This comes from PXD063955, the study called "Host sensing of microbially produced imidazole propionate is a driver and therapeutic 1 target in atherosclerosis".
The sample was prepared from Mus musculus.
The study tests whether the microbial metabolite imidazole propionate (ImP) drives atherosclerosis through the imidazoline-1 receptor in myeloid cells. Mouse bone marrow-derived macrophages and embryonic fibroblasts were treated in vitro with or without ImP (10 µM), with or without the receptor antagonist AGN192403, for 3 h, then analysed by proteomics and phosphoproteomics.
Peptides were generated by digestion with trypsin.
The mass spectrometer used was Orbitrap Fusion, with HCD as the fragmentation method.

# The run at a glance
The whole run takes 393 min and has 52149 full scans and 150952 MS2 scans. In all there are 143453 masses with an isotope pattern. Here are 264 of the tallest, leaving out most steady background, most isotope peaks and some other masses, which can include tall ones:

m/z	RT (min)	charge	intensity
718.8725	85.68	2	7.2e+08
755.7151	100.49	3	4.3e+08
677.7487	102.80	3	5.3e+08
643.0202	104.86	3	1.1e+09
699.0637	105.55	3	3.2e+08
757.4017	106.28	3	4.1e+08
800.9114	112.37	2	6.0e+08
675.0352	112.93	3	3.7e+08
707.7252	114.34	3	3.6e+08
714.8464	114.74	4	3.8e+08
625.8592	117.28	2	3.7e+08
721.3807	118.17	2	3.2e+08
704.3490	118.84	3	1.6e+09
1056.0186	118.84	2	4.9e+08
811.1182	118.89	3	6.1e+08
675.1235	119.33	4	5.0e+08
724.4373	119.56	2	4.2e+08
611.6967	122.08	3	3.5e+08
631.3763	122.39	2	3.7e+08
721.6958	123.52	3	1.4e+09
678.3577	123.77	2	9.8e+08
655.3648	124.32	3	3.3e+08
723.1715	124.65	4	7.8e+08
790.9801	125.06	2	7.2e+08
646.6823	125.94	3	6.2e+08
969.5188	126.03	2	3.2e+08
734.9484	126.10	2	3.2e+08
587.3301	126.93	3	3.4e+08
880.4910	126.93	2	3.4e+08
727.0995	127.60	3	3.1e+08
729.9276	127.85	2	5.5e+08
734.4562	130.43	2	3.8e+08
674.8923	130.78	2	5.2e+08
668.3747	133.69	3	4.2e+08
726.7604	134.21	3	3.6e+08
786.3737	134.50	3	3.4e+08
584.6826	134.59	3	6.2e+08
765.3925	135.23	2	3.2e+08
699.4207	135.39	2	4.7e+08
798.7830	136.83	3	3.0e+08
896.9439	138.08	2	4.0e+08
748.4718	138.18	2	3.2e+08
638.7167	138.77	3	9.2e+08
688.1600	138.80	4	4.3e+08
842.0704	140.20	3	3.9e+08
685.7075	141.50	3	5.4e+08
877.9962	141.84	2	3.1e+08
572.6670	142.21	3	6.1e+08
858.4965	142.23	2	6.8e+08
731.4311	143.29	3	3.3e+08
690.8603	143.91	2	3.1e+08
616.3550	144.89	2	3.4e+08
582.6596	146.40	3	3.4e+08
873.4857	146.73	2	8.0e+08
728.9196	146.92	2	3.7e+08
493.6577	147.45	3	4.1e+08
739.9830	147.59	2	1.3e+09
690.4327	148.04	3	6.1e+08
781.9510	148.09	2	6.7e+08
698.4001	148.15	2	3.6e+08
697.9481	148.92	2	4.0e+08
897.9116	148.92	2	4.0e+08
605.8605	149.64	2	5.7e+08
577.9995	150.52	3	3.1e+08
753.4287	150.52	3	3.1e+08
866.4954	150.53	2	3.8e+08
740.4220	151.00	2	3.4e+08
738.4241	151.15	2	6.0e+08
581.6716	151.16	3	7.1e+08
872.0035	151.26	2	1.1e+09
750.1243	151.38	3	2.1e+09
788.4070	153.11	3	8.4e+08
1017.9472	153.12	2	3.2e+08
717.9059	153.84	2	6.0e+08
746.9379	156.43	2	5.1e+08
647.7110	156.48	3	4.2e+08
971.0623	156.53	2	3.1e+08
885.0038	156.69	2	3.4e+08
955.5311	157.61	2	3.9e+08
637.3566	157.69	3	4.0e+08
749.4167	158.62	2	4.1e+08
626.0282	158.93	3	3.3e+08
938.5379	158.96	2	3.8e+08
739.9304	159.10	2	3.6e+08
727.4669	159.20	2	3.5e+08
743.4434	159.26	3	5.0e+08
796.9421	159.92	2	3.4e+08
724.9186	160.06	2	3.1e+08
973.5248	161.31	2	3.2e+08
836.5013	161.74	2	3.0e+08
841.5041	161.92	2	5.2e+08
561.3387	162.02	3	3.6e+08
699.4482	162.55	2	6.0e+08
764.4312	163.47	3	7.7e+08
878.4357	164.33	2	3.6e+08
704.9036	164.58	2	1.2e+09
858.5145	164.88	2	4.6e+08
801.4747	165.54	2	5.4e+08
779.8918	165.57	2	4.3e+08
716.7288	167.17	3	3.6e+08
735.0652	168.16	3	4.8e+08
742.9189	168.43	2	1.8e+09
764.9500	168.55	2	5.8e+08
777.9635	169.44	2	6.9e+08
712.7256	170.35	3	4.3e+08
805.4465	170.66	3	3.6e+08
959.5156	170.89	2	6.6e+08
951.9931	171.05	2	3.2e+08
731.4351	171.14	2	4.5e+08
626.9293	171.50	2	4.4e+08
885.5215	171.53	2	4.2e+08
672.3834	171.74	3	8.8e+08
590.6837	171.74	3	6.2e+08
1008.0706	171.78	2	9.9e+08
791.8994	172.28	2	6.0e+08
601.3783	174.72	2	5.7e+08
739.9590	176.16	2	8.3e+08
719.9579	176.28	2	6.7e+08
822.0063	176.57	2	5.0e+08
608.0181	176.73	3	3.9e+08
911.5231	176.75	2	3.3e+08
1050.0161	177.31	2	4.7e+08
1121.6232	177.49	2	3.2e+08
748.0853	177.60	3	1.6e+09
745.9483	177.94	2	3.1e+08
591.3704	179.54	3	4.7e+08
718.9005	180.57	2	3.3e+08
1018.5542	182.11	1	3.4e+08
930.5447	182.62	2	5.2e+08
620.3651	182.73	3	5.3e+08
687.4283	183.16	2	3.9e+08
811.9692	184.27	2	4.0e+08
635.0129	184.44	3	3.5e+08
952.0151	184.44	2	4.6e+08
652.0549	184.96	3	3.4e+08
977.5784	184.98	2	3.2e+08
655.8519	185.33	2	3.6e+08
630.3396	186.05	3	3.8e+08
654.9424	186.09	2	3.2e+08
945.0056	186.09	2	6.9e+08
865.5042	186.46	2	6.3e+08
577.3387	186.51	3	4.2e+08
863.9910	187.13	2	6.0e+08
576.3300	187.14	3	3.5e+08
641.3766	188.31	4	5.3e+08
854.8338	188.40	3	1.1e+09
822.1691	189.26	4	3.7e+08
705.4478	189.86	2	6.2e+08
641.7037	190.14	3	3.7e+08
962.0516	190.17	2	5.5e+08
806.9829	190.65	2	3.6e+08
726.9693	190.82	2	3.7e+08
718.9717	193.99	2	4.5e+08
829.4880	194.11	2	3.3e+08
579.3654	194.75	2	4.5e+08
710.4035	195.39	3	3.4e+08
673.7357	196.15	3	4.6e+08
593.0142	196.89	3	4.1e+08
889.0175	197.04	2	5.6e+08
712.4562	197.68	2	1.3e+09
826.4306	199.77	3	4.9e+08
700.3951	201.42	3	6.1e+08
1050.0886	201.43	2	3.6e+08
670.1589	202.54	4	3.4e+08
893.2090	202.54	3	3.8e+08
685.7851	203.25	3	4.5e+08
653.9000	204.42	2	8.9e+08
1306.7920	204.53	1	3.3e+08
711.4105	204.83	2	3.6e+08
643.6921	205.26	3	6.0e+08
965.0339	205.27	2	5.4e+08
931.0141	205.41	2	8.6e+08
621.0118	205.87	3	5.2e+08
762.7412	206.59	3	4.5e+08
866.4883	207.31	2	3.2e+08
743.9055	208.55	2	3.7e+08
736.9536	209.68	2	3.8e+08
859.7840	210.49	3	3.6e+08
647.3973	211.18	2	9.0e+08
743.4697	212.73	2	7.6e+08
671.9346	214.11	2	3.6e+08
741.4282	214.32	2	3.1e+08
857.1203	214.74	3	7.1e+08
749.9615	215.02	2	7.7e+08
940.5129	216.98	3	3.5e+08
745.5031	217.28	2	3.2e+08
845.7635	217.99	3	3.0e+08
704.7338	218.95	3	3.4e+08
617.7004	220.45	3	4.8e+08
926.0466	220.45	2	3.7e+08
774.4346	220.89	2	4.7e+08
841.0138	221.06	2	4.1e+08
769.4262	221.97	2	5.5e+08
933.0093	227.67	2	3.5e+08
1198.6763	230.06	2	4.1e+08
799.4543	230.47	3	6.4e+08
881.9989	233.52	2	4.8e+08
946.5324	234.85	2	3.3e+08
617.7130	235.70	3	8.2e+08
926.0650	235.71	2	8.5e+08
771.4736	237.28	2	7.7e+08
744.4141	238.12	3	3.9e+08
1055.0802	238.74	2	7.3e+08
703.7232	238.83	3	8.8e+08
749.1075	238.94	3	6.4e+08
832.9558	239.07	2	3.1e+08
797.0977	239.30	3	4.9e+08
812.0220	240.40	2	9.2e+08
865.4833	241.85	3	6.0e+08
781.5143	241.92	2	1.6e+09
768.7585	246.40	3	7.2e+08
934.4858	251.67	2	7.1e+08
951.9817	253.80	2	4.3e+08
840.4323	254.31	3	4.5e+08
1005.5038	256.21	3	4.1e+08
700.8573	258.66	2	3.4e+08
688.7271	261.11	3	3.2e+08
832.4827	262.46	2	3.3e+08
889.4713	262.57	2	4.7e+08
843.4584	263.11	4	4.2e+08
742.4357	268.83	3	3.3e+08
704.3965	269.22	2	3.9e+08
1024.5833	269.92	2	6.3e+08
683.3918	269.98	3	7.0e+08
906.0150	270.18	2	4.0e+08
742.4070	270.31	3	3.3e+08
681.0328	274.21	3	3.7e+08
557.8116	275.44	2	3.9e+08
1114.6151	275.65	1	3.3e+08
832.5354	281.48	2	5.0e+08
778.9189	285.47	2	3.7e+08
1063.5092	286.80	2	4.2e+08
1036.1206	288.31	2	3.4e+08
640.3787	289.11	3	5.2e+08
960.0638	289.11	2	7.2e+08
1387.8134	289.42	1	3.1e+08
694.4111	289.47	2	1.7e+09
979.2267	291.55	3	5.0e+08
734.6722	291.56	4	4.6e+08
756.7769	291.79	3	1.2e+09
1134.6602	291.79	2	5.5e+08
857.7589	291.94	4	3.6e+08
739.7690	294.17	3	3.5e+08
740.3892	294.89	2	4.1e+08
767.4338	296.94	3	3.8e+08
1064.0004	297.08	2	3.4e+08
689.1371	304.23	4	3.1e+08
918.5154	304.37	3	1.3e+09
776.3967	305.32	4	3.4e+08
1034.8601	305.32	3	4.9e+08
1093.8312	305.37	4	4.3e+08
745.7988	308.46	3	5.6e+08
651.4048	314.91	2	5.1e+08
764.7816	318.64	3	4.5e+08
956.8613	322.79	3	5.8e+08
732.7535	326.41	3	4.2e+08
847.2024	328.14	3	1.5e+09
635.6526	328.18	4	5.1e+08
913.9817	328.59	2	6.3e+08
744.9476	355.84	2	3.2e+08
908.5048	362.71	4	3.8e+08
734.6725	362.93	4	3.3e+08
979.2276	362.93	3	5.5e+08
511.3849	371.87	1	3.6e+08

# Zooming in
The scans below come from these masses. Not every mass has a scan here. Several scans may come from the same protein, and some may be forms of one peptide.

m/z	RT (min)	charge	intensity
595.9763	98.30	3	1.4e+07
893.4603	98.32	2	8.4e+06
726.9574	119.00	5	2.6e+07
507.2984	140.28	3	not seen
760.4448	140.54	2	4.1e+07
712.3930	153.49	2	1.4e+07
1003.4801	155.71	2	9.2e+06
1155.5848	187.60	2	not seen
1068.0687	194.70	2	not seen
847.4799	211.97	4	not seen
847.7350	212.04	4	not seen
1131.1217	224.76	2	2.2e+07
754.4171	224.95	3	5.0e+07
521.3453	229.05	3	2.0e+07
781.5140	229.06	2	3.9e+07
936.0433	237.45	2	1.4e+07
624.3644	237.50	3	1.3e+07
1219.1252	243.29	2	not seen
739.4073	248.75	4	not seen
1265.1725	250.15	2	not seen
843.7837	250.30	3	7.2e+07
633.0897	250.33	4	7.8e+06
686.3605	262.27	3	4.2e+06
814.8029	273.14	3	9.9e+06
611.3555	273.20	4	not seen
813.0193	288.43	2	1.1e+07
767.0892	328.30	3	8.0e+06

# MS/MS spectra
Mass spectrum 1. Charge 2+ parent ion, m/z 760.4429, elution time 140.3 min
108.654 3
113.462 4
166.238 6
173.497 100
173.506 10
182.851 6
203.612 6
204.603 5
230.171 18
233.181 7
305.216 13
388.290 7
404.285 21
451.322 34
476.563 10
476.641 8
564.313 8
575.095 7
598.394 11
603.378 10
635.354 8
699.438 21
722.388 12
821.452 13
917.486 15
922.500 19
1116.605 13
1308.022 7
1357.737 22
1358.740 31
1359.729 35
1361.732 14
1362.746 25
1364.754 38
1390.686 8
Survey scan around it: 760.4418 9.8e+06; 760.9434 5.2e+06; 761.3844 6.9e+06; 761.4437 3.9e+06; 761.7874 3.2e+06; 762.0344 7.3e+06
Likeliest peptide: (+304.21)-VC(+57.02)ASVTFK(+304.21)
Match confidence: 99%
From: Exportin-2 (Cse1l, Q9ERK4)
Matched peaks: [(451.322, "y1+"), (598.394, "y2+"), (699.438, "y3+"), (1116.605, "y7+"), (404.285, "b1+"), (564.313, "b2+"), (635.354, "b3+"), (722.388, "b4+"), (821.452, "b5+"), (922.500, "b6+"), (305.216, "tag ion")]

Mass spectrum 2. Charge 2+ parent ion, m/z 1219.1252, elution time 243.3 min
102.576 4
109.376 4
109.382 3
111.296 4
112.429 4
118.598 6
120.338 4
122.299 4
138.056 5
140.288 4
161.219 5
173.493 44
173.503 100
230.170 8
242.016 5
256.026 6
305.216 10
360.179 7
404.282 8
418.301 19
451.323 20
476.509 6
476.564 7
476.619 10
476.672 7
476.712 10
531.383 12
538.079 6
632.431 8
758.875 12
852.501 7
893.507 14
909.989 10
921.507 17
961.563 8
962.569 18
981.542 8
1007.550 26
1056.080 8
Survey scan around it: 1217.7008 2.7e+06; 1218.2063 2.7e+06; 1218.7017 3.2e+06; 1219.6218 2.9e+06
Likeliest peptide: (+304.21)-LLTEC(+57.02)PPMMDTEYTK(+304.21)
Match confidence: 90%
From: Exportin-2 (Cse1l, Q9ERK4)
Matched peaks: [(451.323, "y1+"), (758.875, "y10++"), (418.301, "b1+"), (531.383, "b2+"), (632.431, "b3+"), (921.507, "b5+"), (893.507, "a5+"), (305.216, "tag ion")]

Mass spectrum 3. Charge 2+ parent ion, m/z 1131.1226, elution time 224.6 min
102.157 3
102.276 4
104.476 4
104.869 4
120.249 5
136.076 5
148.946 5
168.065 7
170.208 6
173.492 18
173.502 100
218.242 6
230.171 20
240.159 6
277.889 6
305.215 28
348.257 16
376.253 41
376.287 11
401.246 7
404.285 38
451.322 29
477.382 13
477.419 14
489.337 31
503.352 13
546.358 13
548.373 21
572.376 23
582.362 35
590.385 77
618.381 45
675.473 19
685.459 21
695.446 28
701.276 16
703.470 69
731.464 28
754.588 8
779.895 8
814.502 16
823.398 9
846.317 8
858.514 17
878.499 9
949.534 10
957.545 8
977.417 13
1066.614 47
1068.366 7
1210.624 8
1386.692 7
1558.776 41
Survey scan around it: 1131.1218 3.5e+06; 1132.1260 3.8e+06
Likeliest peptide: (+304.21)-ALTLPGSSENEYIMK(+304.21)
Match confidence: 99%
From: Exportin-2 (Cse1l, Q9ERK4)
Matched peaks: [(451.322, "y1+"), (582.362, "y2+"), (695.446, "y3+"), (858.514, "y4+"), (1558.776, "y11+"), (779.895, "y11++"), (376.253, "b1+"), (489.337, "b2+"), (590.385, "b3+"), (703.470, "b4+"), (572.376, "b3-H2O+"), (685.459, "b4-H2O+"), (348.257, "a1+"), (675.473, "a4+"), (136.076, "immonium Y"), (305.215, "tag ion")]

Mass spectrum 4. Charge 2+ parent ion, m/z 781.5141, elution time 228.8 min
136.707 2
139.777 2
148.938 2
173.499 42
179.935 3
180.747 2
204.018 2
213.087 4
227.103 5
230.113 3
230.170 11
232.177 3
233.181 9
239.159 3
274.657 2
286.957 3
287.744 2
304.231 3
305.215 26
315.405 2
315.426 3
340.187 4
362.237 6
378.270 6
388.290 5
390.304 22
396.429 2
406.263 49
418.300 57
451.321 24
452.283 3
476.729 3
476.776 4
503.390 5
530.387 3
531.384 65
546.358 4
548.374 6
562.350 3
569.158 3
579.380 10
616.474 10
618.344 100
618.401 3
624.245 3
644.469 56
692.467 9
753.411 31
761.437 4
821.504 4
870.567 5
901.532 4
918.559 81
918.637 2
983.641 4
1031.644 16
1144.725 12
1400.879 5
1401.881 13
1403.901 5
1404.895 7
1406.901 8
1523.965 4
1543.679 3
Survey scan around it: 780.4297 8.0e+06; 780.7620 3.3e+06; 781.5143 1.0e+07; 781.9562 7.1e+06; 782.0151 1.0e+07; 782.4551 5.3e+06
Likeliest peptide: (+304.21)-IIIPEIQK(+304.21)
Match confidence: 99%
From: Exportin-2 (Cse1l, Q9ERK4)
Matched peaks: [(451.321, "y1+"), (579.380, "y2+"), (692.467, "y3+"), (821.504, "y4+"), (918.559, "y5+"), (1031.644, "y6+"), (1144.725, "y7+"), (418.300, "b1+"), (531.384, "b2+"), (644.469, "b3+"), (870.567, "b5+"), (983.641, "b6+"), (562.350, "y2-NH3+"), (901.532, "y5-NH3+"), (390.304, "a1+"), (503.390, "a2+"), (616.474, "a3+"), (227.103, "internal PE"), (340.187, "internal IPE"), (305.215, "tag ion")]

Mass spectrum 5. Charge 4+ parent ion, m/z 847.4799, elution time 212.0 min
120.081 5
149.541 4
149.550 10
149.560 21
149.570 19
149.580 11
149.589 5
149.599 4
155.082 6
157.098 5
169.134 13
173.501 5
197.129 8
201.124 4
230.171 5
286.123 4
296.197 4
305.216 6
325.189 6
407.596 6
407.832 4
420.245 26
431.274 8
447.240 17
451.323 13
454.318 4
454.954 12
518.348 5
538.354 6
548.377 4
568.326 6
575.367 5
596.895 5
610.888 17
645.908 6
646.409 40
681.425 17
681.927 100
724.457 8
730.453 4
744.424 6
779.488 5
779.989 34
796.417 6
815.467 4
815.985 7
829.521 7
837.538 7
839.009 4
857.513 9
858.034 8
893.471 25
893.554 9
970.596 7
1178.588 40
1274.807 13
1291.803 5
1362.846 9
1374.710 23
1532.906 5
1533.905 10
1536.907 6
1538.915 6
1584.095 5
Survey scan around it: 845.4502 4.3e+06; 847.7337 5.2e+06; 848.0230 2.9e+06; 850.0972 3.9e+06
Likeliest peptide: (+304.21)-K(+304.21)AVQGGAAAPVVGAVQPVPGMPPMPQAPR
Match confidence: 99%
From: U1 small nuclear ribonucleoprotein A (Snrpa, Q62189)
Matched peaks: [(568.326, "y5+"), (796.417, "y7+"), (893.471, "y8+"), (447.240, "y8++"), (1178.588, "y11+"), (1374.710, "y13+"), (454.318, "b3++"), (518.348, "b4++"), (575.367, "b6++"), (610.888, "b7++"), (1291.803, "b8+"), (646.409, "b8++"), (1362.846, "b9+"), (681.927, "b9++"), (730.453, "b10++"), (779.989, "b11++"), (829.521, "b12++"), (858.034, "b13++"), (893.554, "b14++"), (155.082, "internal PG"), (157.098, "internal VG"), (169.134, "internal PV-CO"), (197.129, "internal PV"), (286.123, "internal PGM"), (296.197, "internal PVV"), (325.189, "internal VQP"), (305.216, "tag ion")]
Likely co-fragmented peptide: (+304.21)-DPNLLLSVSK(+304.21) [z=2] - y1+ 451.323, y2+ 538.354, y4+ 724.457, b4+ 744.424, y5+ 837.538, b5+ 857.513, b6+ 970.596, y9+ 1274.807

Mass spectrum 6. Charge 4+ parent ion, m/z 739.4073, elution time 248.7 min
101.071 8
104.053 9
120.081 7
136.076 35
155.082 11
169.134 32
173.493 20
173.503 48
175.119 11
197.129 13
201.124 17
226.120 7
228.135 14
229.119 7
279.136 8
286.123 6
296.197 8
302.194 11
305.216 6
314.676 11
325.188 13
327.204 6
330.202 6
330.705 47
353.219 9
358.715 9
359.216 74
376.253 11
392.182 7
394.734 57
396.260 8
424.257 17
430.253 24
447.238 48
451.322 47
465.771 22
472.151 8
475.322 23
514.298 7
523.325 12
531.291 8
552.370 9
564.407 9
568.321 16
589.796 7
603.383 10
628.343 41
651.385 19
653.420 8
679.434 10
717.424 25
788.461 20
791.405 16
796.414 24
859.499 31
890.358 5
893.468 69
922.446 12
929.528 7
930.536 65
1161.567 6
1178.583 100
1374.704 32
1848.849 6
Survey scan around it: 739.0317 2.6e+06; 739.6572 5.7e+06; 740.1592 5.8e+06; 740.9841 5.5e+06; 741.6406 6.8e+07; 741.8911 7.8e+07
Relative to scan 5, this peptide measures about 432.29 Da lighter. Recurring here: that scan's y5+, y7+, y8+, y8++, y11+ and y13+. Shifted by that mass: that scan's b8+ to 859.499 (b7+ here), b9+ to 930.536 (b8+ here).
Likeliest peptide: (+304.21)-AVQGGAAAPVVGAVQPVPGMPPMPQAPR
Match confidence: 90%
From: U1 small nuclear ribonucleoprotein A (Snrpa, Q62189)
Matched peaks: [(175.119, "y1+"), (568.321, "y5+"), (796.414, "y7+"), (893.468, "y8+"), (447.238, "y8++"), (1178.583, "y11+"), (589.796, "y11++"), (1374.704, "y13+"), (376.253, "b1+"), (475.322, "b2+"), (603.383, "b3+"), (717.424, "b5+"), (788.461, "b6+"), (859.499, "b7+"), (930.536, "b8+"), (1161.567, "y11-NH3+"), (228.135, "internal VGA"), (286.123, "internal PGM"), (296.197, "internal PVV"), (325.188, "internal VQP"), (327.204, "internal VVGA"), (353.219, "internal PVVG"), (424.257, "internal VQPV"), (523.325, "internal PVVGAV"), (101.071, "immonium Q"), (104.053, "immonium M"), (305.216, "tag ion")]

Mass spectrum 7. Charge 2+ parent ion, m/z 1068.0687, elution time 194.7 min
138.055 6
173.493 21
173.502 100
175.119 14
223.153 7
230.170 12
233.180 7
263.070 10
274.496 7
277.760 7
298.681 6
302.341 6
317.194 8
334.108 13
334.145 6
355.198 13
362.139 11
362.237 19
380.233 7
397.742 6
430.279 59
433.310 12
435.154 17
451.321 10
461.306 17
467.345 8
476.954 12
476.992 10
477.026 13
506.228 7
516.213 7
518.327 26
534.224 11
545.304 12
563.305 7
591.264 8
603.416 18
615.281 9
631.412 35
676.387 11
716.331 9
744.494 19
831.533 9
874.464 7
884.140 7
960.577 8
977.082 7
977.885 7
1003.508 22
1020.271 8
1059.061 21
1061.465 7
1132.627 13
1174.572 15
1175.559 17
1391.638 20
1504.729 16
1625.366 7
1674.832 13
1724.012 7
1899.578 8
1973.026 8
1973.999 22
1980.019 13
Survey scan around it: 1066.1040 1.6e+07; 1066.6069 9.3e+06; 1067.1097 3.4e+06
Likeliest peptide: (+304.21)-GVGIISEGN(+0.98)ETVEDIAAR
Match confidence: 99%
From: Sodium/potassium-transporting ATPase subunit alpha-1 (Atp1a1, Q8VDN2) (or a close relative)
Matched peaks: [(175.119, "y1+"), (317.194, "y3+"), (430.279, "y4+"), (545.304, "y5+"), (874.464, "y8+"), (1003.508, "y9+"), (1175.559, "y11+"), (1391.638, "y13+"), (1504.729, "y14+"), (1674.832, "y16+"), (362.237, "b1+"), (461.306, "b2+"), (518.327, "b3+"), (631.412, "b4+"), (744.494, "b5+"), (831.533, "b6+"), (960.577, "b7+"), (1132.627, "b9+"), (433.310, "a2+"), (603.416, "a4+"), (1059.061, "precursor-H2O++")]

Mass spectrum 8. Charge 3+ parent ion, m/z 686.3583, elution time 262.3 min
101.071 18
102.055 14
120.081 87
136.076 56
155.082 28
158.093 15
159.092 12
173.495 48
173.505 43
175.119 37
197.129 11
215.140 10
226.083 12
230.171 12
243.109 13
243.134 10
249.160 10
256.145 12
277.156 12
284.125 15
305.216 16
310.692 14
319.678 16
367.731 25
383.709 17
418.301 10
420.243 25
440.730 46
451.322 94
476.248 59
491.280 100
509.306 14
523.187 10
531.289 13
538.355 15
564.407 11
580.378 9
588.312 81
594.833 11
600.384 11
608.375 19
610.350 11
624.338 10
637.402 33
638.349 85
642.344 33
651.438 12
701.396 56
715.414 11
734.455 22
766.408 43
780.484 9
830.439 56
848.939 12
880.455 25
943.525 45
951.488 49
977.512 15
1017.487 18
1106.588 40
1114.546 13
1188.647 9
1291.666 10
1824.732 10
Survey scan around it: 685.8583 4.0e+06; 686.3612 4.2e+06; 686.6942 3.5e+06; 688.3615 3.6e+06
Likeliest peptide: (+304.21)-DAFQNAYLELGGLGER
Match confidence: 99%
From: Sodium/potassium-transporting ATPase subunit alpha-1 (Atp1a1, Q8VDN2)
Matched peaks: [(175.119, "y1+"), (531.289, "y5+"), (588.312, "y6+"), (701.396, "y7+"), (830.439, "y8+"), (943.525, "y9+"), (1106.588, "y10+"), (1291.666, "y12+"), (420.243, "b1+"), (491.280, "b2+"), (638.349, "b3+"), (766.408, "b4+"), (880.455, "b5+"), (951.488, "b6+"), (1114.546, "b7+"), (158.093, "y1-NH3+"), (610.350, "a3+"), (215.140, "internal LE-CO"), (243.109, "internal QN"), (243.134, "internal LE"), (249.160, "internal YL-CO"), (277.156, "internal YL"), (101.071, "immonium Q"), (102.055, "immonium E"), (120.081, "immonium F"), (136.076, "immonium Y"), (305.216, "tag ion")]

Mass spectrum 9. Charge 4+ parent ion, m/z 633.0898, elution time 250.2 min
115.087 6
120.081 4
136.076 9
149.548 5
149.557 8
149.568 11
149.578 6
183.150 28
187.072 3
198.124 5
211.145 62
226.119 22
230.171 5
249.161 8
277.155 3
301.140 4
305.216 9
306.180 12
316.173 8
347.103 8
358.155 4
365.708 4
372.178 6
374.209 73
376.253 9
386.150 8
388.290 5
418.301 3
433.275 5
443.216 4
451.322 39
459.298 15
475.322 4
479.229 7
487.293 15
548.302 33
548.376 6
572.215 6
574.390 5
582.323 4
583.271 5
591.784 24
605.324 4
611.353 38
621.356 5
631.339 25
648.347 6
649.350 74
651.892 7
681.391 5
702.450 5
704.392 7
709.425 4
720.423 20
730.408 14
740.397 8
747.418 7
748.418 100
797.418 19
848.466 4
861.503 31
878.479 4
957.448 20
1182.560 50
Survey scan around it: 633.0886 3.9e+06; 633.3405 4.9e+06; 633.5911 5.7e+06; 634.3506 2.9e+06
Likeliest peptide: (+304.21)-AGDTVIPLYIPQC(+57.02)GEC(+57.02)K(+304.21)
Match confidence: 99%
From: Alcohol dehydrogenase class-3 (Adh5, P28474)
Matched peaks: [(451.322, "y1+"), (611.353, "y2+"), (306.180, "y2++"), (740.397, "y3+"), (797.418, "y4+"), (957.448, "y5+"), (479.229, "y5++"), (1182.560, "y7+"), (591.784, "y7++"), (376.253, "b1+"), (433.275, "b2+"), (548.302, "b3+"), (649.350, "b4+"), (748.418, "b5+"), (861.503, "b6+"), (583.271, "y7-NH3++"), (631.339, "b4-H2O+"), (730.408, "b5-H2O+"), (621.356, "a4+"), (720.423, "a5+"), (183.150, "internal IP-CO"), (187.072, "internal GE"), (198.124, "internal PQ-CO"), (211.145, "internal IP"), (226.119, "internal PQ"), (249.161, "internal LY-CO"), (277.155, "internal LY"), (347.103, "internal C(+57.02)GE"), (374.209, "internal PLY"), (386.150, "internal PQC(+57.02)"), (487.293, "internal IPLY"), (572.215, "internal PQC(+57.02)GE"), (136.076, "immonium Y"), (305.216, "tag ion")]

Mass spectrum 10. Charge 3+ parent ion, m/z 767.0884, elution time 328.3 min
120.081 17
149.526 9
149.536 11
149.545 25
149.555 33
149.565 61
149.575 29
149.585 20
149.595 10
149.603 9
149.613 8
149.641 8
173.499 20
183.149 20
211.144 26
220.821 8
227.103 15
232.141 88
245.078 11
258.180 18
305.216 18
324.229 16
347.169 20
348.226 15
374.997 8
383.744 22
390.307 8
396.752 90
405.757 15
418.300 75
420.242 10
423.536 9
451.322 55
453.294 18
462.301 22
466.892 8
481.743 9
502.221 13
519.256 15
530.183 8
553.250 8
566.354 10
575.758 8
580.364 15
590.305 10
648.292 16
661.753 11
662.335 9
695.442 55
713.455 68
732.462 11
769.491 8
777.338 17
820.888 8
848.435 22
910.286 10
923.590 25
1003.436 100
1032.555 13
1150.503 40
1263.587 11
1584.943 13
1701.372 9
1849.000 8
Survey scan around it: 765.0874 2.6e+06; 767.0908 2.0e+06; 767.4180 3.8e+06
Likeliest peptide: (+304.21)-LPPTPLLLFPEEEATN(+0.98)GR
Match confidence: 99%
From: Lipid droplet-regulating VLDL assembly factor AUP1 (Aup1, P70295)
Matched peaks: [(232.141, "y2+"), (347.169, "y3+"), (519.256, "y5+"), (648.292, "y6+"), (777.338, "y7+"), (1003.436, "y9+"), (502.221, "y9++"), (1150.503, "y10+"), (575.758, "y10++"), (1263.587, "y11+"), (418.300, "b1+"), (713.455, "b4+"), (923.590, "b6+"), (695.442, "b4-H2O+"), (390.307, "a1+"), (183.149, "internal PL-CO"), (211.144, "internal PL"), (227.103, "internal PE"), (324.229, "internal PLL"), (120.081, "immonium F"), (305.216, "tag ion")]

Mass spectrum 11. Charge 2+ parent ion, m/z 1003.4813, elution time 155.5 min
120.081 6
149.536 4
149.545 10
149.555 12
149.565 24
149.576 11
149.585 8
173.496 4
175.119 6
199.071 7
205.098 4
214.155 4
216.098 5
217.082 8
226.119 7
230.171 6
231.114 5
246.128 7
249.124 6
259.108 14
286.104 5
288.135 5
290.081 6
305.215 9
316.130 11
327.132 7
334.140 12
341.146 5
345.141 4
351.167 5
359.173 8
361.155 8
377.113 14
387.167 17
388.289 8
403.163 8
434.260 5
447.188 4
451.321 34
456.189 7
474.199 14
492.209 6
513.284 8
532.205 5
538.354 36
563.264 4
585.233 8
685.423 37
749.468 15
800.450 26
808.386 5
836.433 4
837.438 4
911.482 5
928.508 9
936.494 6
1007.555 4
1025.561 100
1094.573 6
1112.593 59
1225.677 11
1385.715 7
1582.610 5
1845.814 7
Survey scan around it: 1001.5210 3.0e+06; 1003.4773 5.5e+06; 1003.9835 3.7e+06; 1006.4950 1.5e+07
Likeliest peptide: EFGASEC(+57.02)ISPQDFSK(+304.21)
Match confidence: 99%
From: Alcohol dehydrogenase class-3 (Adh5, P28474)
Matched peaks: [(451.321, "y1+"), (538.354, "y2+"), (685.423, "y3+"), (800.450, "y4+"), (928.508, "y5+"), (1025.561, "y6+"), (1112.593, "y7+"), (1225.677, "y8+"), (1385.715, "y9+"), (334.140, "b3+"), (492.209, "b5+"), (911.482, "y5-NH3+"), (1007.555, "y6-H2O+"), (1094.573, "y7-H2O+"), (259.108, "b2-H2O+"), (316.130, "b3-H2O+"), (387.167, "b4-H2O+"), (474.199, "b5-H2O+"), (249.124, "a2+"), (199.071, "internal SE-H2O"), (205.098, "internal FG"), (216.098, "internal GAS"), (217.082, "internal SE"), (226.119, "internal PQ"), (290.081, "internal EC(+57.02)"), (341.146, "internal PQD"), (345.141, "internal GASE"), (361.155, "internal C(+57.02)IS"), (377.113, "internal SEC(+57.02)"), (403.163, "internal EC(+57.02)I"), (120.081, "immonium F"), (305.215, "tag ion")]

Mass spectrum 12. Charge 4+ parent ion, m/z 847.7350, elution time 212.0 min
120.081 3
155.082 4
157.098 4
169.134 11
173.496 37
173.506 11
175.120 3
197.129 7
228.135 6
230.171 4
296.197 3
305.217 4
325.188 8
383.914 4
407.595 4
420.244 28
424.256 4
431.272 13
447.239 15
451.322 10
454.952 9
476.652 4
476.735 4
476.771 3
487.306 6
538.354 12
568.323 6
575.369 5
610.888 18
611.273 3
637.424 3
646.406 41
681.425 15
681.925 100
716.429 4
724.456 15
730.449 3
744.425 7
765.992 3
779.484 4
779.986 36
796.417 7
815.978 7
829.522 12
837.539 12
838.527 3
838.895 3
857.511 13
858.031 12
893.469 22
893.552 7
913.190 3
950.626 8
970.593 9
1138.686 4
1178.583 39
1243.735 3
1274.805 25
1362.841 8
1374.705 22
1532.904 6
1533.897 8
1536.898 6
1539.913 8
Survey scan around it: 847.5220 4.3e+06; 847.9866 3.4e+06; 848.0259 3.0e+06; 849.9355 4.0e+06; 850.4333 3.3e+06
Likeliest peptide: (+304.21)-K(+304.21)AVQGGAAAPVVGAVQPVPGMPPMPQAPR at M+1
Match confidence: 98%
From: U1 small nuclear ribonucleoprotein A (Snrpa, Q62189)
Matched peaks: [(175.120, "y1+"), (568.323, "y5+"), (796.417, "y7+"), (893.469, "y8+"), (447.239, "y8++"), (1178.583, "y11+"), (1374.705, "y13+"), (575.369, "b6++"), (610.888, "b7++"), (646.406, "b8++"), (1362.841, "b9+"), (681.925, "b9++"), (730.449, "b10++"), (779.986, "b11++"), (829.522, "b12++"), (858.031, "b13++"), (893.552, "b14++"), (155.082, "internal PG"), (157.098, "internal VG"), (169.134, "internal PV-CO"), (197.129, "internal PV"), (228.135, "internal VQ"), (296.197, "internal PVV"), (325.188, "internal VQP"), (424.256, "internal VQPV"), (611.273, "internal PGMPPM"), (305.217, "tag ion")]

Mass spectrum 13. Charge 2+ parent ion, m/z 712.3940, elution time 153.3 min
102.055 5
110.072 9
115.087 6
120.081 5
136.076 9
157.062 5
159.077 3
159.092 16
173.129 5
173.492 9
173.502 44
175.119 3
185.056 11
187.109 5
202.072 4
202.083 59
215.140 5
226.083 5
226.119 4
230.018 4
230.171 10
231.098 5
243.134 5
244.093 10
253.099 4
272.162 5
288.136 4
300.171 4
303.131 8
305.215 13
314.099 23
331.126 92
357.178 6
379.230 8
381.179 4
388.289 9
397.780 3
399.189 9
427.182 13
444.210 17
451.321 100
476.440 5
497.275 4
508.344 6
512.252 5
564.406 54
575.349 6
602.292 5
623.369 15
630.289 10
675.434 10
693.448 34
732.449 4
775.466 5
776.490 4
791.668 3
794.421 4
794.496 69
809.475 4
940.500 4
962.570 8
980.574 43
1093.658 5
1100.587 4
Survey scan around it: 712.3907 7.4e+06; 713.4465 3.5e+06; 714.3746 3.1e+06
Likeliest peptide: SNELWTEIK(+304.21)
Match confidence: 99%
From: Exportin-2 (Cse1l, Q9ERK4)
Matched peaks: [(451.321, "y1+"), (564.406, "y2+"), (693.448, "y3+"), (794.496, "y4+"), (980.574, "y5+"), (1093.658, "y6+"), (202.083, "b2+"), (331.126, "b3+"), (444.210, "b4+"), (630.289, "b5+"), (675.434, "y3-H2O+"), (776.490, "y4-H2O+"), (962.570, "y5-H2O+"), (185.056, "b2-NH3+"), (314.099, "b3-NH3+"), (427.182, "b4-NH3+"), (303.131, "a3+"), (602.292, "a5+"), (215.140, "internal EL-CO"), (226.083, "internal NE-H2O"), (231.098, "internal TE"), (243.134, "internal EL"), (244.093, "internal NE"), (288.136, "internal WT"), (300.171, "internal LW"), (357.178, "internal NEL"), (102.055, "immonium E"), (159.092, "immonium W"), (305.215, "tag ion")]

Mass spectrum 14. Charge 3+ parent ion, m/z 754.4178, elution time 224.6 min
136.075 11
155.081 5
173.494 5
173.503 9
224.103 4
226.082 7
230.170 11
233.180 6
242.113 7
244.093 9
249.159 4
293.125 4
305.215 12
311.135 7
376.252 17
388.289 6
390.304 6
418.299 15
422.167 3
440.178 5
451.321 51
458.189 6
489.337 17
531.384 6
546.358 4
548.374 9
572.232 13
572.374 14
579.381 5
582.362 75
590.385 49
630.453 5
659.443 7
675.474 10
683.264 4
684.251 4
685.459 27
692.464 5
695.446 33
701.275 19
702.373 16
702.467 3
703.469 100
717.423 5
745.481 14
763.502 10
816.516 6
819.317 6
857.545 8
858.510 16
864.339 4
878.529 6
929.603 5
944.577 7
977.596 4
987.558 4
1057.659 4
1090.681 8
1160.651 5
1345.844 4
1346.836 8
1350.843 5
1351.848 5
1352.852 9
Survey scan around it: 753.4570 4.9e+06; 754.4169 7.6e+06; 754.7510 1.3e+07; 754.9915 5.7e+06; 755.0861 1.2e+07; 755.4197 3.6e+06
The same neutral mass as scan 3, in a different charge state and at about the same time. Shared peaks include that scan's b1+, b2+, b3+, b4+, y1+, y2+, y3+ and y4+.
Likeliest peptide: (+304.21)-ALTLPGSSENEYIMK(+304.21)
Match confidence: 99%
From: Exportin-2 (Cse1l, Q9ERK4)
Matched peaks: [(451.321, "y1+"), (582.362, "y2+"), (695.446, "y3+"), (858.510, "y4+"), (987.558, "y5+"), (376.252, "b1+"), (489.337, "b2+"), (590.385, "b3+"), (703.469, "b4+"), (857.545, "b6+"), (944.577, "b7+"), (1160.651, "b9+"), (572.374, "b3-H2O+"), (685.459, "b4-H2O+"), (675.474, "a4+"), (155.081, "internal PG"), (224.103, "internal PGS-H2O"), (226.082, "internal EN-H2O"), (242.113, "internal PGS"), (244.093, "internal EN"), (458.189, "internal PGSSE"), (572.232, "internal PGSSEN"), (136.075, "immonium Y"), (305.215, "tag ion")]

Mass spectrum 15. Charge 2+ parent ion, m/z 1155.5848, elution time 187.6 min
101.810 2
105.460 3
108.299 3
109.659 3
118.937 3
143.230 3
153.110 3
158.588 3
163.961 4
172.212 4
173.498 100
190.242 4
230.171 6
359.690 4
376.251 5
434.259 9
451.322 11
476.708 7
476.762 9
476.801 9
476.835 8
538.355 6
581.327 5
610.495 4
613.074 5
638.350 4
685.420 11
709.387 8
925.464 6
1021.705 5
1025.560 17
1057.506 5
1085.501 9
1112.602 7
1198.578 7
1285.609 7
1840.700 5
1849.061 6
Relative to scan 11, the neutral mass is about 304.21 Da heavier. Shared peaks include that scan's y1+, y2+, y3+, y6+ and y7+. Shifted by that mass: that scan's b3+ to 638.350.
Likeliest peptide: (+304.21)-EFGASEC(+57.02)ISPQDFSK(+304.21)
Match confidence: 99%
From: Alcohol dehydrogenase class-3 (Adh5, P28474)
Matched peaks: [(451.322, "y1+"), (538.355, "y2+"), (685.420, "y3+"), (1025.560, "y6+"), (1112.602, "y7+"), (434.259, "b1+"), (581.327, "b2+"), (638.350, "b3+"), (709.387, "b4+"), (925.464, "b6+"), (1085.501, "b7+"), (1198.578, "b8+"), (1285.609, "b9+"), (1057.506, "a7+")]

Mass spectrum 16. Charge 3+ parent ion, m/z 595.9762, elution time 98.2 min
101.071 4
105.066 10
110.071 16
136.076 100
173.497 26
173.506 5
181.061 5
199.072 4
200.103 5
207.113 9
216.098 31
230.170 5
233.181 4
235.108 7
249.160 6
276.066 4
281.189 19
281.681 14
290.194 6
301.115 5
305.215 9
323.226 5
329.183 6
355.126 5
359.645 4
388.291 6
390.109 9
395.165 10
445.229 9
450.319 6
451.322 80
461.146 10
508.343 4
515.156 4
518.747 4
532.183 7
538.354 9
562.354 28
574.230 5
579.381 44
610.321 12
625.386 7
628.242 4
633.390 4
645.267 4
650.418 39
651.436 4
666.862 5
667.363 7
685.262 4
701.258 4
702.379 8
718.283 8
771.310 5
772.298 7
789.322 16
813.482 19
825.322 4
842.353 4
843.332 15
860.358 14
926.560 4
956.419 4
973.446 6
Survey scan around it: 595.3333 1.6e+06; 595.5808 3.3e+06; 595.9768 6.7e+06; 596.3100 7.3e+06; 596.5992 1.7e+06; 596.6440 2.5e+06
Likeliest peptide: SQIC(+57.02)DNAALYAQK(+304.21)
Match confidence: 99%
From: Exportin-2 (Cse1l, Q9ERK4)
Matched peaks: [(451.322, "y1+"), (579.381, "y2+"), (290.194, "y2++"), (650.418, "y3+"), (813.482, "y4+"), (926.560, "y5+"), (216.098, "b2+"), (329.183, "b3+"), (718.283, "b6+"), (789.322, "b7+"), (860.358, "b8+"), (973.446, "b9+"), (562.354, "y2-NH3+"), (281.681, "y2-NH3++"), (633.390, "y3-NH3+"), (199.072, "b2-NH3+"), (701.258, "b6-NH3+"), (771.310, "b7-H2O+"), (772.298, "b7-NH3+"), (842.353, "b8-H2O+"), (843.332, "b8-NH3+"), (956.419, "b9-NH3+"), (200.103, "internal AQ"), (207.113, "internal YA-CO"), (235.108, "internal YA"), (276.066, "internal C(+57.02)D"), (301.115, "internal DNA"), (390.109, "internal C(+57.02)DN"), (461.146, "internal C(+57.02)DNA"), (101.071, "immonium Q"), (136.076, "immonium Y"), (305.215, "tag ion")]

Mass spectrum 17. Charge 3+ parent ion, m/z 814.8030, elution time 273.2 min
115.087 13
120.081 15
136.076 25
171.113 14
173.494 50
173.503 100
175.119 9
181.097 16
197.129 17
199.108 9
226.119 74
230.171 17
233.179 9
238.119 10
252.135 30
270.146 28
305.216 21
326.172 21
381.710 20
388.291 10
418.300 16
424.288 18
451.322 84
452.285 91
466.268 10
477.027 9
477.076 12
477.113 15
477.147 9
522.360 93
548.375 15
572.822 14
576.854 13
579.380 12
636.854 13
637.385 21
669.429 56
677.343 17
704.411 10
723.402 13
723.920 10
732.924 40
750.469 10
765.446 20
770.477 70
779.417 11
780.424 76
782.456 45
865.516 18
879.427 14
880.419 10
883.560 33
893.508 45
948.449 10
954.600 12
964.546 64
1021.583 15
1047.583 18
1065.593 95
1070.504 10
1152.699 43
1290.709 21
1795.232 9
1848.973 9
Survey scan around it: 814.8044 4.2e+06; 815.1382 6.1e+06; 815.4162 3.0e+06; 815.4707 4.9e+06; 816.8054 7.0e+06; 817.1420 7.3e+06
Likeliest peptide: (+304.21)-FPSSGLATPQPTALTFAK(+304.21)
Match confidence: 99%
From: Lipid droplet-regulating VLDL assembly factor AUP1 (Aup1, P70295)
Matched peaks: [(451.322, "y1+"), (522.360, "y2+"), (669.429, "y3+"), (770.477, "y4+"), (883.560, "y5+"), (954.600, "y6+"), (1152.699, "y8+"), (576.854, "y8++"), (452.285, "b1+"), (723.402, "b4+"), (780.424, "b5+"), (893.508, "b6+"), (964.546, "b7+"), (1065.593, "b8+"), (1290.709, "b10+"), (1047.583, "b8-H2O+"), (424.288, "a1+"), (865.516, "a6+"), (171.113, "internal GL"), (181.097, "internal TP-H2O"), (199.108, "internal TP"), (226.119, "internal PQ"), (252.135, "internal ATP-H2O"), (270.146, "internal ATP"), (120.081, "immonium F"), (305.216, "tag ion")]

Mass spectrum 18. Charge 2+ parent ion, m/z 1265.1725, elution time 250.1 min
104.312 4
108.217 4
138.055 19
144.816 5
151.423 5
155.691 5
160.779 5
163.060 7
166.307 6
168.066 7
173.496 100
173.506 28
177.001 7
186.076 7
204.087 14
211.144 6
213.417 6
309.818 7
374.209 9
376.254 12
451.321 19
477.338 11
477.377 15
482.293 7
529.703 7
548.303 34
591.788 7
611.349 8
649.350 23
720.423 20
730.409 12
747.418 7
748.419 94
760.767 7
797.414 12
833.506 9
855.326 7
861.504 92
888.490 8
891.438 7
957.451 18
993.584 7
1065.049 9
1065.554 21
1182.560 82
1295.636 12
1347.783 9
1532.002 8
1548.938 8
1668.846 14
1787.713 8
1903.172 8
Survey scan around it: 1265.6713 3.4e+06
The same neutral mass as scan 9, at another charge and at about the same time. The peaks in common include scan 9's b4+, b5+, b6+, y1+, y2+, y4+, y5+ and y7+.
Likeliest peptide: (+304.21)-AGDTVIPLYIPQC(+57.02)GEC(+57.02)K(+304.21)
Match confidence: 99%
From: Alcohol dehydrogenase class-3 (Adh5, P28474)
Matched peaks: [(451.321, "y1+"), (611.349, "y2+"), (797.414, "y4+"), (957.451, "y5+"), (1182.560, "y7+"), (1295.636, "y8+"), (1668.846, "y11+"), (376.254, "b1+"), (548.303, "b3+"), (649.350, "b4+"), (748.419, "b5+"), (861.504, "b6+"), (1347.783, "b10+"), (730.409, "b5-H2O+"), (720.423, "a5+"), (833.506, "a6+"), (211.144, "internal IP"), (374.209, "internal PLY")]

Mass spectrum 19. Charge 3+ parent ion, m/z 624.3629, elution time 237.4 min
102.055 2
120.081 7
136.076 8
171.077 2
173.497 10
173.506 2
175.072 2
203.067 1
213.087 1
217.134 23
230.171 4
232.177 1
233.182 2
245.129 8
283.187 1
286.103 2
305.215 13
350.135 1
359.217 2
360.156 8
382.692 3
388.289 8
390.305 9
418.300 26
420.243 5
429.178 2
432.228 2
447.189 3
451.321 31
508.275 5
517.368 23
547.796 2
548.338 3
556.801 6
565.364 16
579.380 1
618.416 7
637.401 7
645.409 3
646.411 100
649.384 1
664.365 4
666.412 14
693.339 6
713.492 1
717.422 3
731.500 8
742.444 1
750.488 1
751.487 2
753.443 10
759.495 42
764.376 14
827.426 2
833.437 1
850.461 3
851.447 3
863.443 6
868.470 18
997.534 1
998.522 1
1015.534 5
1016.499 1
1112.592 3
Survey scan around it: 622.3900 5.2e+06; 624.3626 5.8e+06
Likeliest peptide: (+304.21)-IVEIPFN(+0.98)STNK(+304.21)
Match confidence: 99%
From: Sodium/potassium-transporting ATPase subunit alpha-1 (Atp1a1, Q8VDN2)
Matched peaks: [(451.321, "y1+"), (565.364, "y2+"), (283.187, "y2++"), (666.412, "y3+"), (753.443, "y4+"), (868.470, "y5+"), (1015.534, "y6+"), (508.275, "y6++"), (1112.592, "y7+"), (556.801, "y7++"), (418.300, "b1+"), (517.368, "b2+"), (646.411, "b3+"), (759.495, "b4+"), (548.338, "y2-NH3+"), (649.384, "y3-NH3+"), (850.461, "y5-H2O+"), (851.447, "y5-NH3+"), (997.534, "y6-H2O+"), (998.522, "y6-NH3+"), (547.796, "y7-H2O++"), (390.305, "a1+"), (618.416, "a3+"), (731.500, "a4+"), (175.072, "internal N(+0.98)S-CO"), (203.067, "internal N(+0.98)S"), (217.134, "internal PF-CO"), (245.129, "internal PF"), (350.135, "internal FN(+0.98)S"), (360.156, "internal PFN(+0.98)"), (447.189, "internal PFN(+0.98)S"), (102.055, "immonium E"), (120.081, "immonium F"), (305.215, "tag ion")]

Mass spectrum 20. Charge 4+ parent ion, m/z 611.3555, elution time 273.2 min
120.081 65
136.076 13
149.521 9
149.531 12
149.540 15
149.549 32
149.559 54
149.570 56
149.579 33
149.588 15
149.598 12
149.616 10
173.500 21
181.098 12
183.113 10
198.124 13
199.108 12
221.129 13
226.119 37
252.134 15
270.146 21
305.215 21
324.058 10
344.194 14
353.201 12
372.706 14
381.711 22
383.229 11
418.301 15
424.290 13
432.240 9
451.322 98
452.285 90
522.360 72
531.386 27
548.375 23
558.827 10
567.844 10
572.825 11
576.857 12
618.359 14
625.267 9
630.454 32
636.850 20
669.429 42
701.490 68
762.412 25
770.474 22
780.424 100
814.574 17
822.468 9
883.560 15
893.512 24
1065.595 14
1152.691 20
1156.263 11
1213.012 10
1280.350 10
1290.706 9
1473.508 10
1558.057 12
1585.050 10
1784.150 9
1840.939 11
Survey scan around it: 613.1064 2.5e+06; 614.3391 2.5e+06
Same neutral mass as scan 17, in a different charge state and at about the same time. Shared peaks include that scan's b10+, y1+, y2+, y3+, y4+, y5+, y8+ and y8++.
Likeliest peptide: (+304.21)-FPSSGLATPQPTALTFAK(+304.21)
Match confidence: 99%
From: Lipid droplet-regulating VLDL assembly factor AUP1 (Aup1, P70295)
Matched peaks: [(451.322, "y1+"), (522.360, "y2+"), (669.429, "y3+"), (770.474, "y4+"), (883.560, "y5+"), (1152.691, "y8+"), (576.857, "y8++"), (452.285, "b1+"), (780.424, "b5+"), (893.512, "b6+"), (1065.595, "b8+"), (1290.706, "b10+"), (567.844, "y8-H2O++"), (618.359, "b3-H2O+"), (762.412, "b5-H2O+"), (424.290, "a1+"), (181.098, "internal TP-H2O"), (198.124, "internal PQ-CO"), (199.108, "internal TP"), (226.119, "internal PQ"), (252.134, "internal ATP-H2O"), (270.146, "internal ATP"), (383.229, "internal LATP"), (120.081, "immonium F"), (305.215, "tag ion")]

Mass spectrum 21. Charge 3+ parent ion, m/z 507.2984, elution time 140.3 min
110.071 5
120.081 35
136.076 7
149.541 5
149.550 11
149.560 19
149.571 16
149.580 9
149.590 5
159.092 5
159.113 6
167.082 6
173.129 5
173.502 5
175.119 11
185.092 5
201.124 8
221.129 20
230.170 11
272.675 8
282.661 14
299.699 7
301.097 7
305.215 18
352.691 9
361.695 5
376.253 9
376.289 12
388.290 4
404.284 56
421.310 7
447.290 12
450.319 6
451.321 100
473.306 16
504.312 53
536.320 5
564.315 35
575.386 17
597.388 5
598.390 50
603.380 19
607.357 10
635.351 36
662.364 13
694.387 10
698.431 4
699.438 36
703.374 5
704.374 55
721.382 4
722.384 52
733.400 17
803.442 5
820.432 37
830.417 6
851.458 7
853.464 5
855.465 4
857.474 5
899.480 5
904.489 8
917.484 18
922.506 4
Same neutral mass as scan 1, at another charge and at about the same time. Shared peaks include that scan's b1+, b2+, b3+, b4+, b6+, y1+, y2+ and y3+.
Likeliest peptide: (+304.21)-VC(+57.02)ASVTFK(+304.21)
Match confidence: 99%
From: Exportin-2 (Cse1l, Q9ERK4)
Matched peaks: [(451.321, "y1+"), (598.390, "y2+"), (299.699, "y2++"), (699.438, "y3+"), (404.284, "b1+"), (564.315, "b2+"), (635.351, "b3+"), (722.384, "b4+"), (922.506, "b6+"), (704.374, "b4-H2O+"), (803.442, "b5-H2O+"), (904.489, "b6-H2O+"), (376.289, "a1+"), (536.320, "a2+"), (607.357, "a3+"), (694.387, "a4+"), (173.129, "internal VT-CO"), (201.124, "internal VT"), (120.081, "immonium F"), (305.215, "tag ion")]
Likely co-fragmented peptide: (+304.21)-AAGVPSASITWR [z=3] - y1+ 175.119, b2+ 447.290, b3+ 504.312, b4+ 603.380, y5+ 662.364, y6+ 733.400, y7+ 820.432, y8+ 917.484

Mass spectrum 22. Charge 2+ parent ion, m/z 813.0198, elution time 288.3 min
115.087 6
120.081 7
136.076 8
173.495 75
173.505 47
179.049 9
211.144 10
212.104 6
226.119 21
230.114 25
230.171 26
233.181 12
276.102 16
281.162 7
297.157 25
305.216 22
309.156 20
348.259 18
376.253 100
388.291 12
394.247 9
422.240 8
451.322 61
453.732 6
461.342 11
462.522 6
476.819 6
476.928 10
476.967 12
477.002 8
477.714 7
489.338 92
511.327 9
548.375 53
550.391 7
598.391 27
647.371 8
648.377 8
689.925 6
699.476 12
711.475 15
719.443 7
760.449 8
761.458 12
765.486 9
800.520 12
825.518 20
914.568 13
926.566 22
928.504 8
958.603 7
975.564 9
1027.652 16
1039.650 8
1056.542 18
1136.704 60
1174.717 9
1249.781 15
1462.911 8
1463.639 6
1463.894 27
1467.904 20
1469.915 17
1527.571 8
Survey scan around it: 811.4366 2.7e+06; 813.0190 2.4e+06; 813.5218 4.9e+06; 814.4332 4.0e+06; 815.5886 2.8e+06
Likeliest peptide: (+304.21)-ALPLTNLFK(+304.21)
Match confidence: 99%
From: Exportin-2 (Cse1l, Q9ERK4)
Matched peaks: [(451.322, "y1+"), (598.391, "y2+"), (711.475, "y3+"), (825.518, "y4+"), (926.566, "y5+"), (1039.650, "y6+"), (1136.704, "y7+"), (1249.781, "y8+"), (376.253, "b1+"), (489.338, "b2+"), (699.476, "b4+"), (800.520, "b5+"), (914.568, "b6+"), (1027.652, "b7+"), (1174.717, "b8+"), (511.327, "y6-H2O++"), (348.259, "a1+"), (461.342, "a2+"), (211.144, "internal LP"), (120.081, "immonium F"), (305.216, "tag ion")]

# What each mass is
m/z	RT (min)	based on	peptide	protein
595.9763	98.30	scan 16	SQIC(+57.02)DNAALYAQK(+304.21)	Cse1l
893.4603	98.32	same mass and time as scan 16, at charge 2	SQIC(+57.02)DNAALYAQK(+304.21)	Cse1l
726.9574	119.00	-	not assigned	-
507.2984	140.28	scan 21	(+304.21)-VC(+57.02)ASVTFK(+304.21)	Cse1l
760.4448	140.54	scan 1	(+304.21)-VC(+57.02)ASVTFK(+304.21)	Cse1l
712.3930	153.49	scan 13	SNELWTEIK(+304.21)	Cse1l
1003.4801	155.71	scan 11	EFGASEC(+57.02)ISPQDFSK(+304.21)	Adh5
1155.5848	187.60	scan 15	(+304.21)-EFGASEC(+57.02)ISPQDFSK(+304.21)	Adh5
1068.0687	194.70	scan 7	(+304.21)-GVGIISEGN(+0.98)ETVEDIAAR	Atp1a1 (or a close relative)
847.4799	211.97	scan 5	(+304.21)-K(+304.21)AVQGGAAAPVVGAVQPVPGMPPMPQAPR	Snrpa
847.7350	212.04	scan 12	(+304.21)-K(+304.21)AVQGGAAAPVVGAVQPVPGMPPMPQAPR at M+1	Snrpa
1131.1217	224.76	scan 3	(+304.21)-ALTLPGSSENEYIMK(+304.21)	Cse1l
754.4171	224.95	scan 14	(+304.21)-ALTLPGSSENEYIMK(+304.21)	Cse1l
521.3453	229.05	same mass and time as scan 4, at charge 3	(+304.21)-IIIPEIQK(+304.21)	Cse1l
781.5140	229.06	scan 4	(+304.21)-IIIPEIQK(+304.21)	Cse1l
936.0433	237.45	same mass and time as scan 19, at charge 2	(+304.21)-IVEIPFN(+0.98)STNK(+304.21)	Atp1a1
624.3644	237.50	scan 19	(+304.21)-IVEIPFN(+0.98)STNK(+304.21)	Atp1a1
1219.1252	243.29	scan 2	(+304.21)-LLTEC(+57.02)PPMMDTEYTK(+304.21)	Cse1l
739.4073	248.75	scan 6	(+304.21)-AVQGGAAAPVVGAVQPVPGMPPMPQAPR	Snrpa
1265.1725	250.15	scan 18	(+304.21)-AGDTVIPLYIPQC(+57.02)GEC(+57.02)K(+304.21)	Adh5
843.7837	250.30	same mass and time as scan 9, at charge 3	(+304.21)-AGDTVIPLYIPQC(+57.02)GEC(+57.02)K(+304.21)	Adh5
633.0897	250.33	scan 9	(+304.21)-AGDTVIPLYIPQC(+57.02)GEC(+57.02)K(+304.21)	Adh5
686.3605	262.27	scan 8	(+304.21)-DAFQNAYLELGGLGER	Atp1a1
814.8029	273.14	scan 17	(+304.21)-FPSSGLATPQPTALTFAK(+304.21)	Aup1
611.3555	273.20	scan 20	(+304.21)-FPSSGLATPQPTALTFAK(+304.21)	Aup1
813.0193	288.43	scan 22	(+304.21)-ALPLTNLFK(+304.21)	Cse1l
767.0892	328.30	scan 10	(+304.21)-LPPTPLLLFPEEEATN(+0.98)GR	Aup1

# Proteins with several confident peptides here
- Scans 1, 2, 3, 4, 13, 14, 16, 21 and 22: 7 peptides of Exportin-2 (Cse1l, Q9ERK4). These scans cover residues 60-67, 166-174, 181-189, 269-281, 560-574, 825-832 and 849-863 of its 971 residues.
- Scans 5, 6 and 12: 2 peptides of U1 small nuclear ribonucleoprotein A (Snrpa, Q62189). These scans cover residues 129-157 of its 287 residues.
- Scans 7, 8 and 19: 3 peptides of Sodium/potassium-transporting ATPase subunit alpha-1 (Atp1a1, Q8VDN2). These scans cover residues 477-487, 536-551 and 630-647 of its 1023 residues. 1 of the peptides could also come from a close relative.
- Scans 9, 11, 15 and 18: 2 peptides of Alcohol dehydrogenase class-3 (Adh5, P28474). These scans cover residues 85-101 and 234-248 of its 374 residues.
- Scans 10, 17 and 20: 2 peptides of Lipid droplet-regulating VLDL assembly factor AUP1 (Aup1, P70295). These scans cover residues 151-168 and 360-377 of its 410 residues.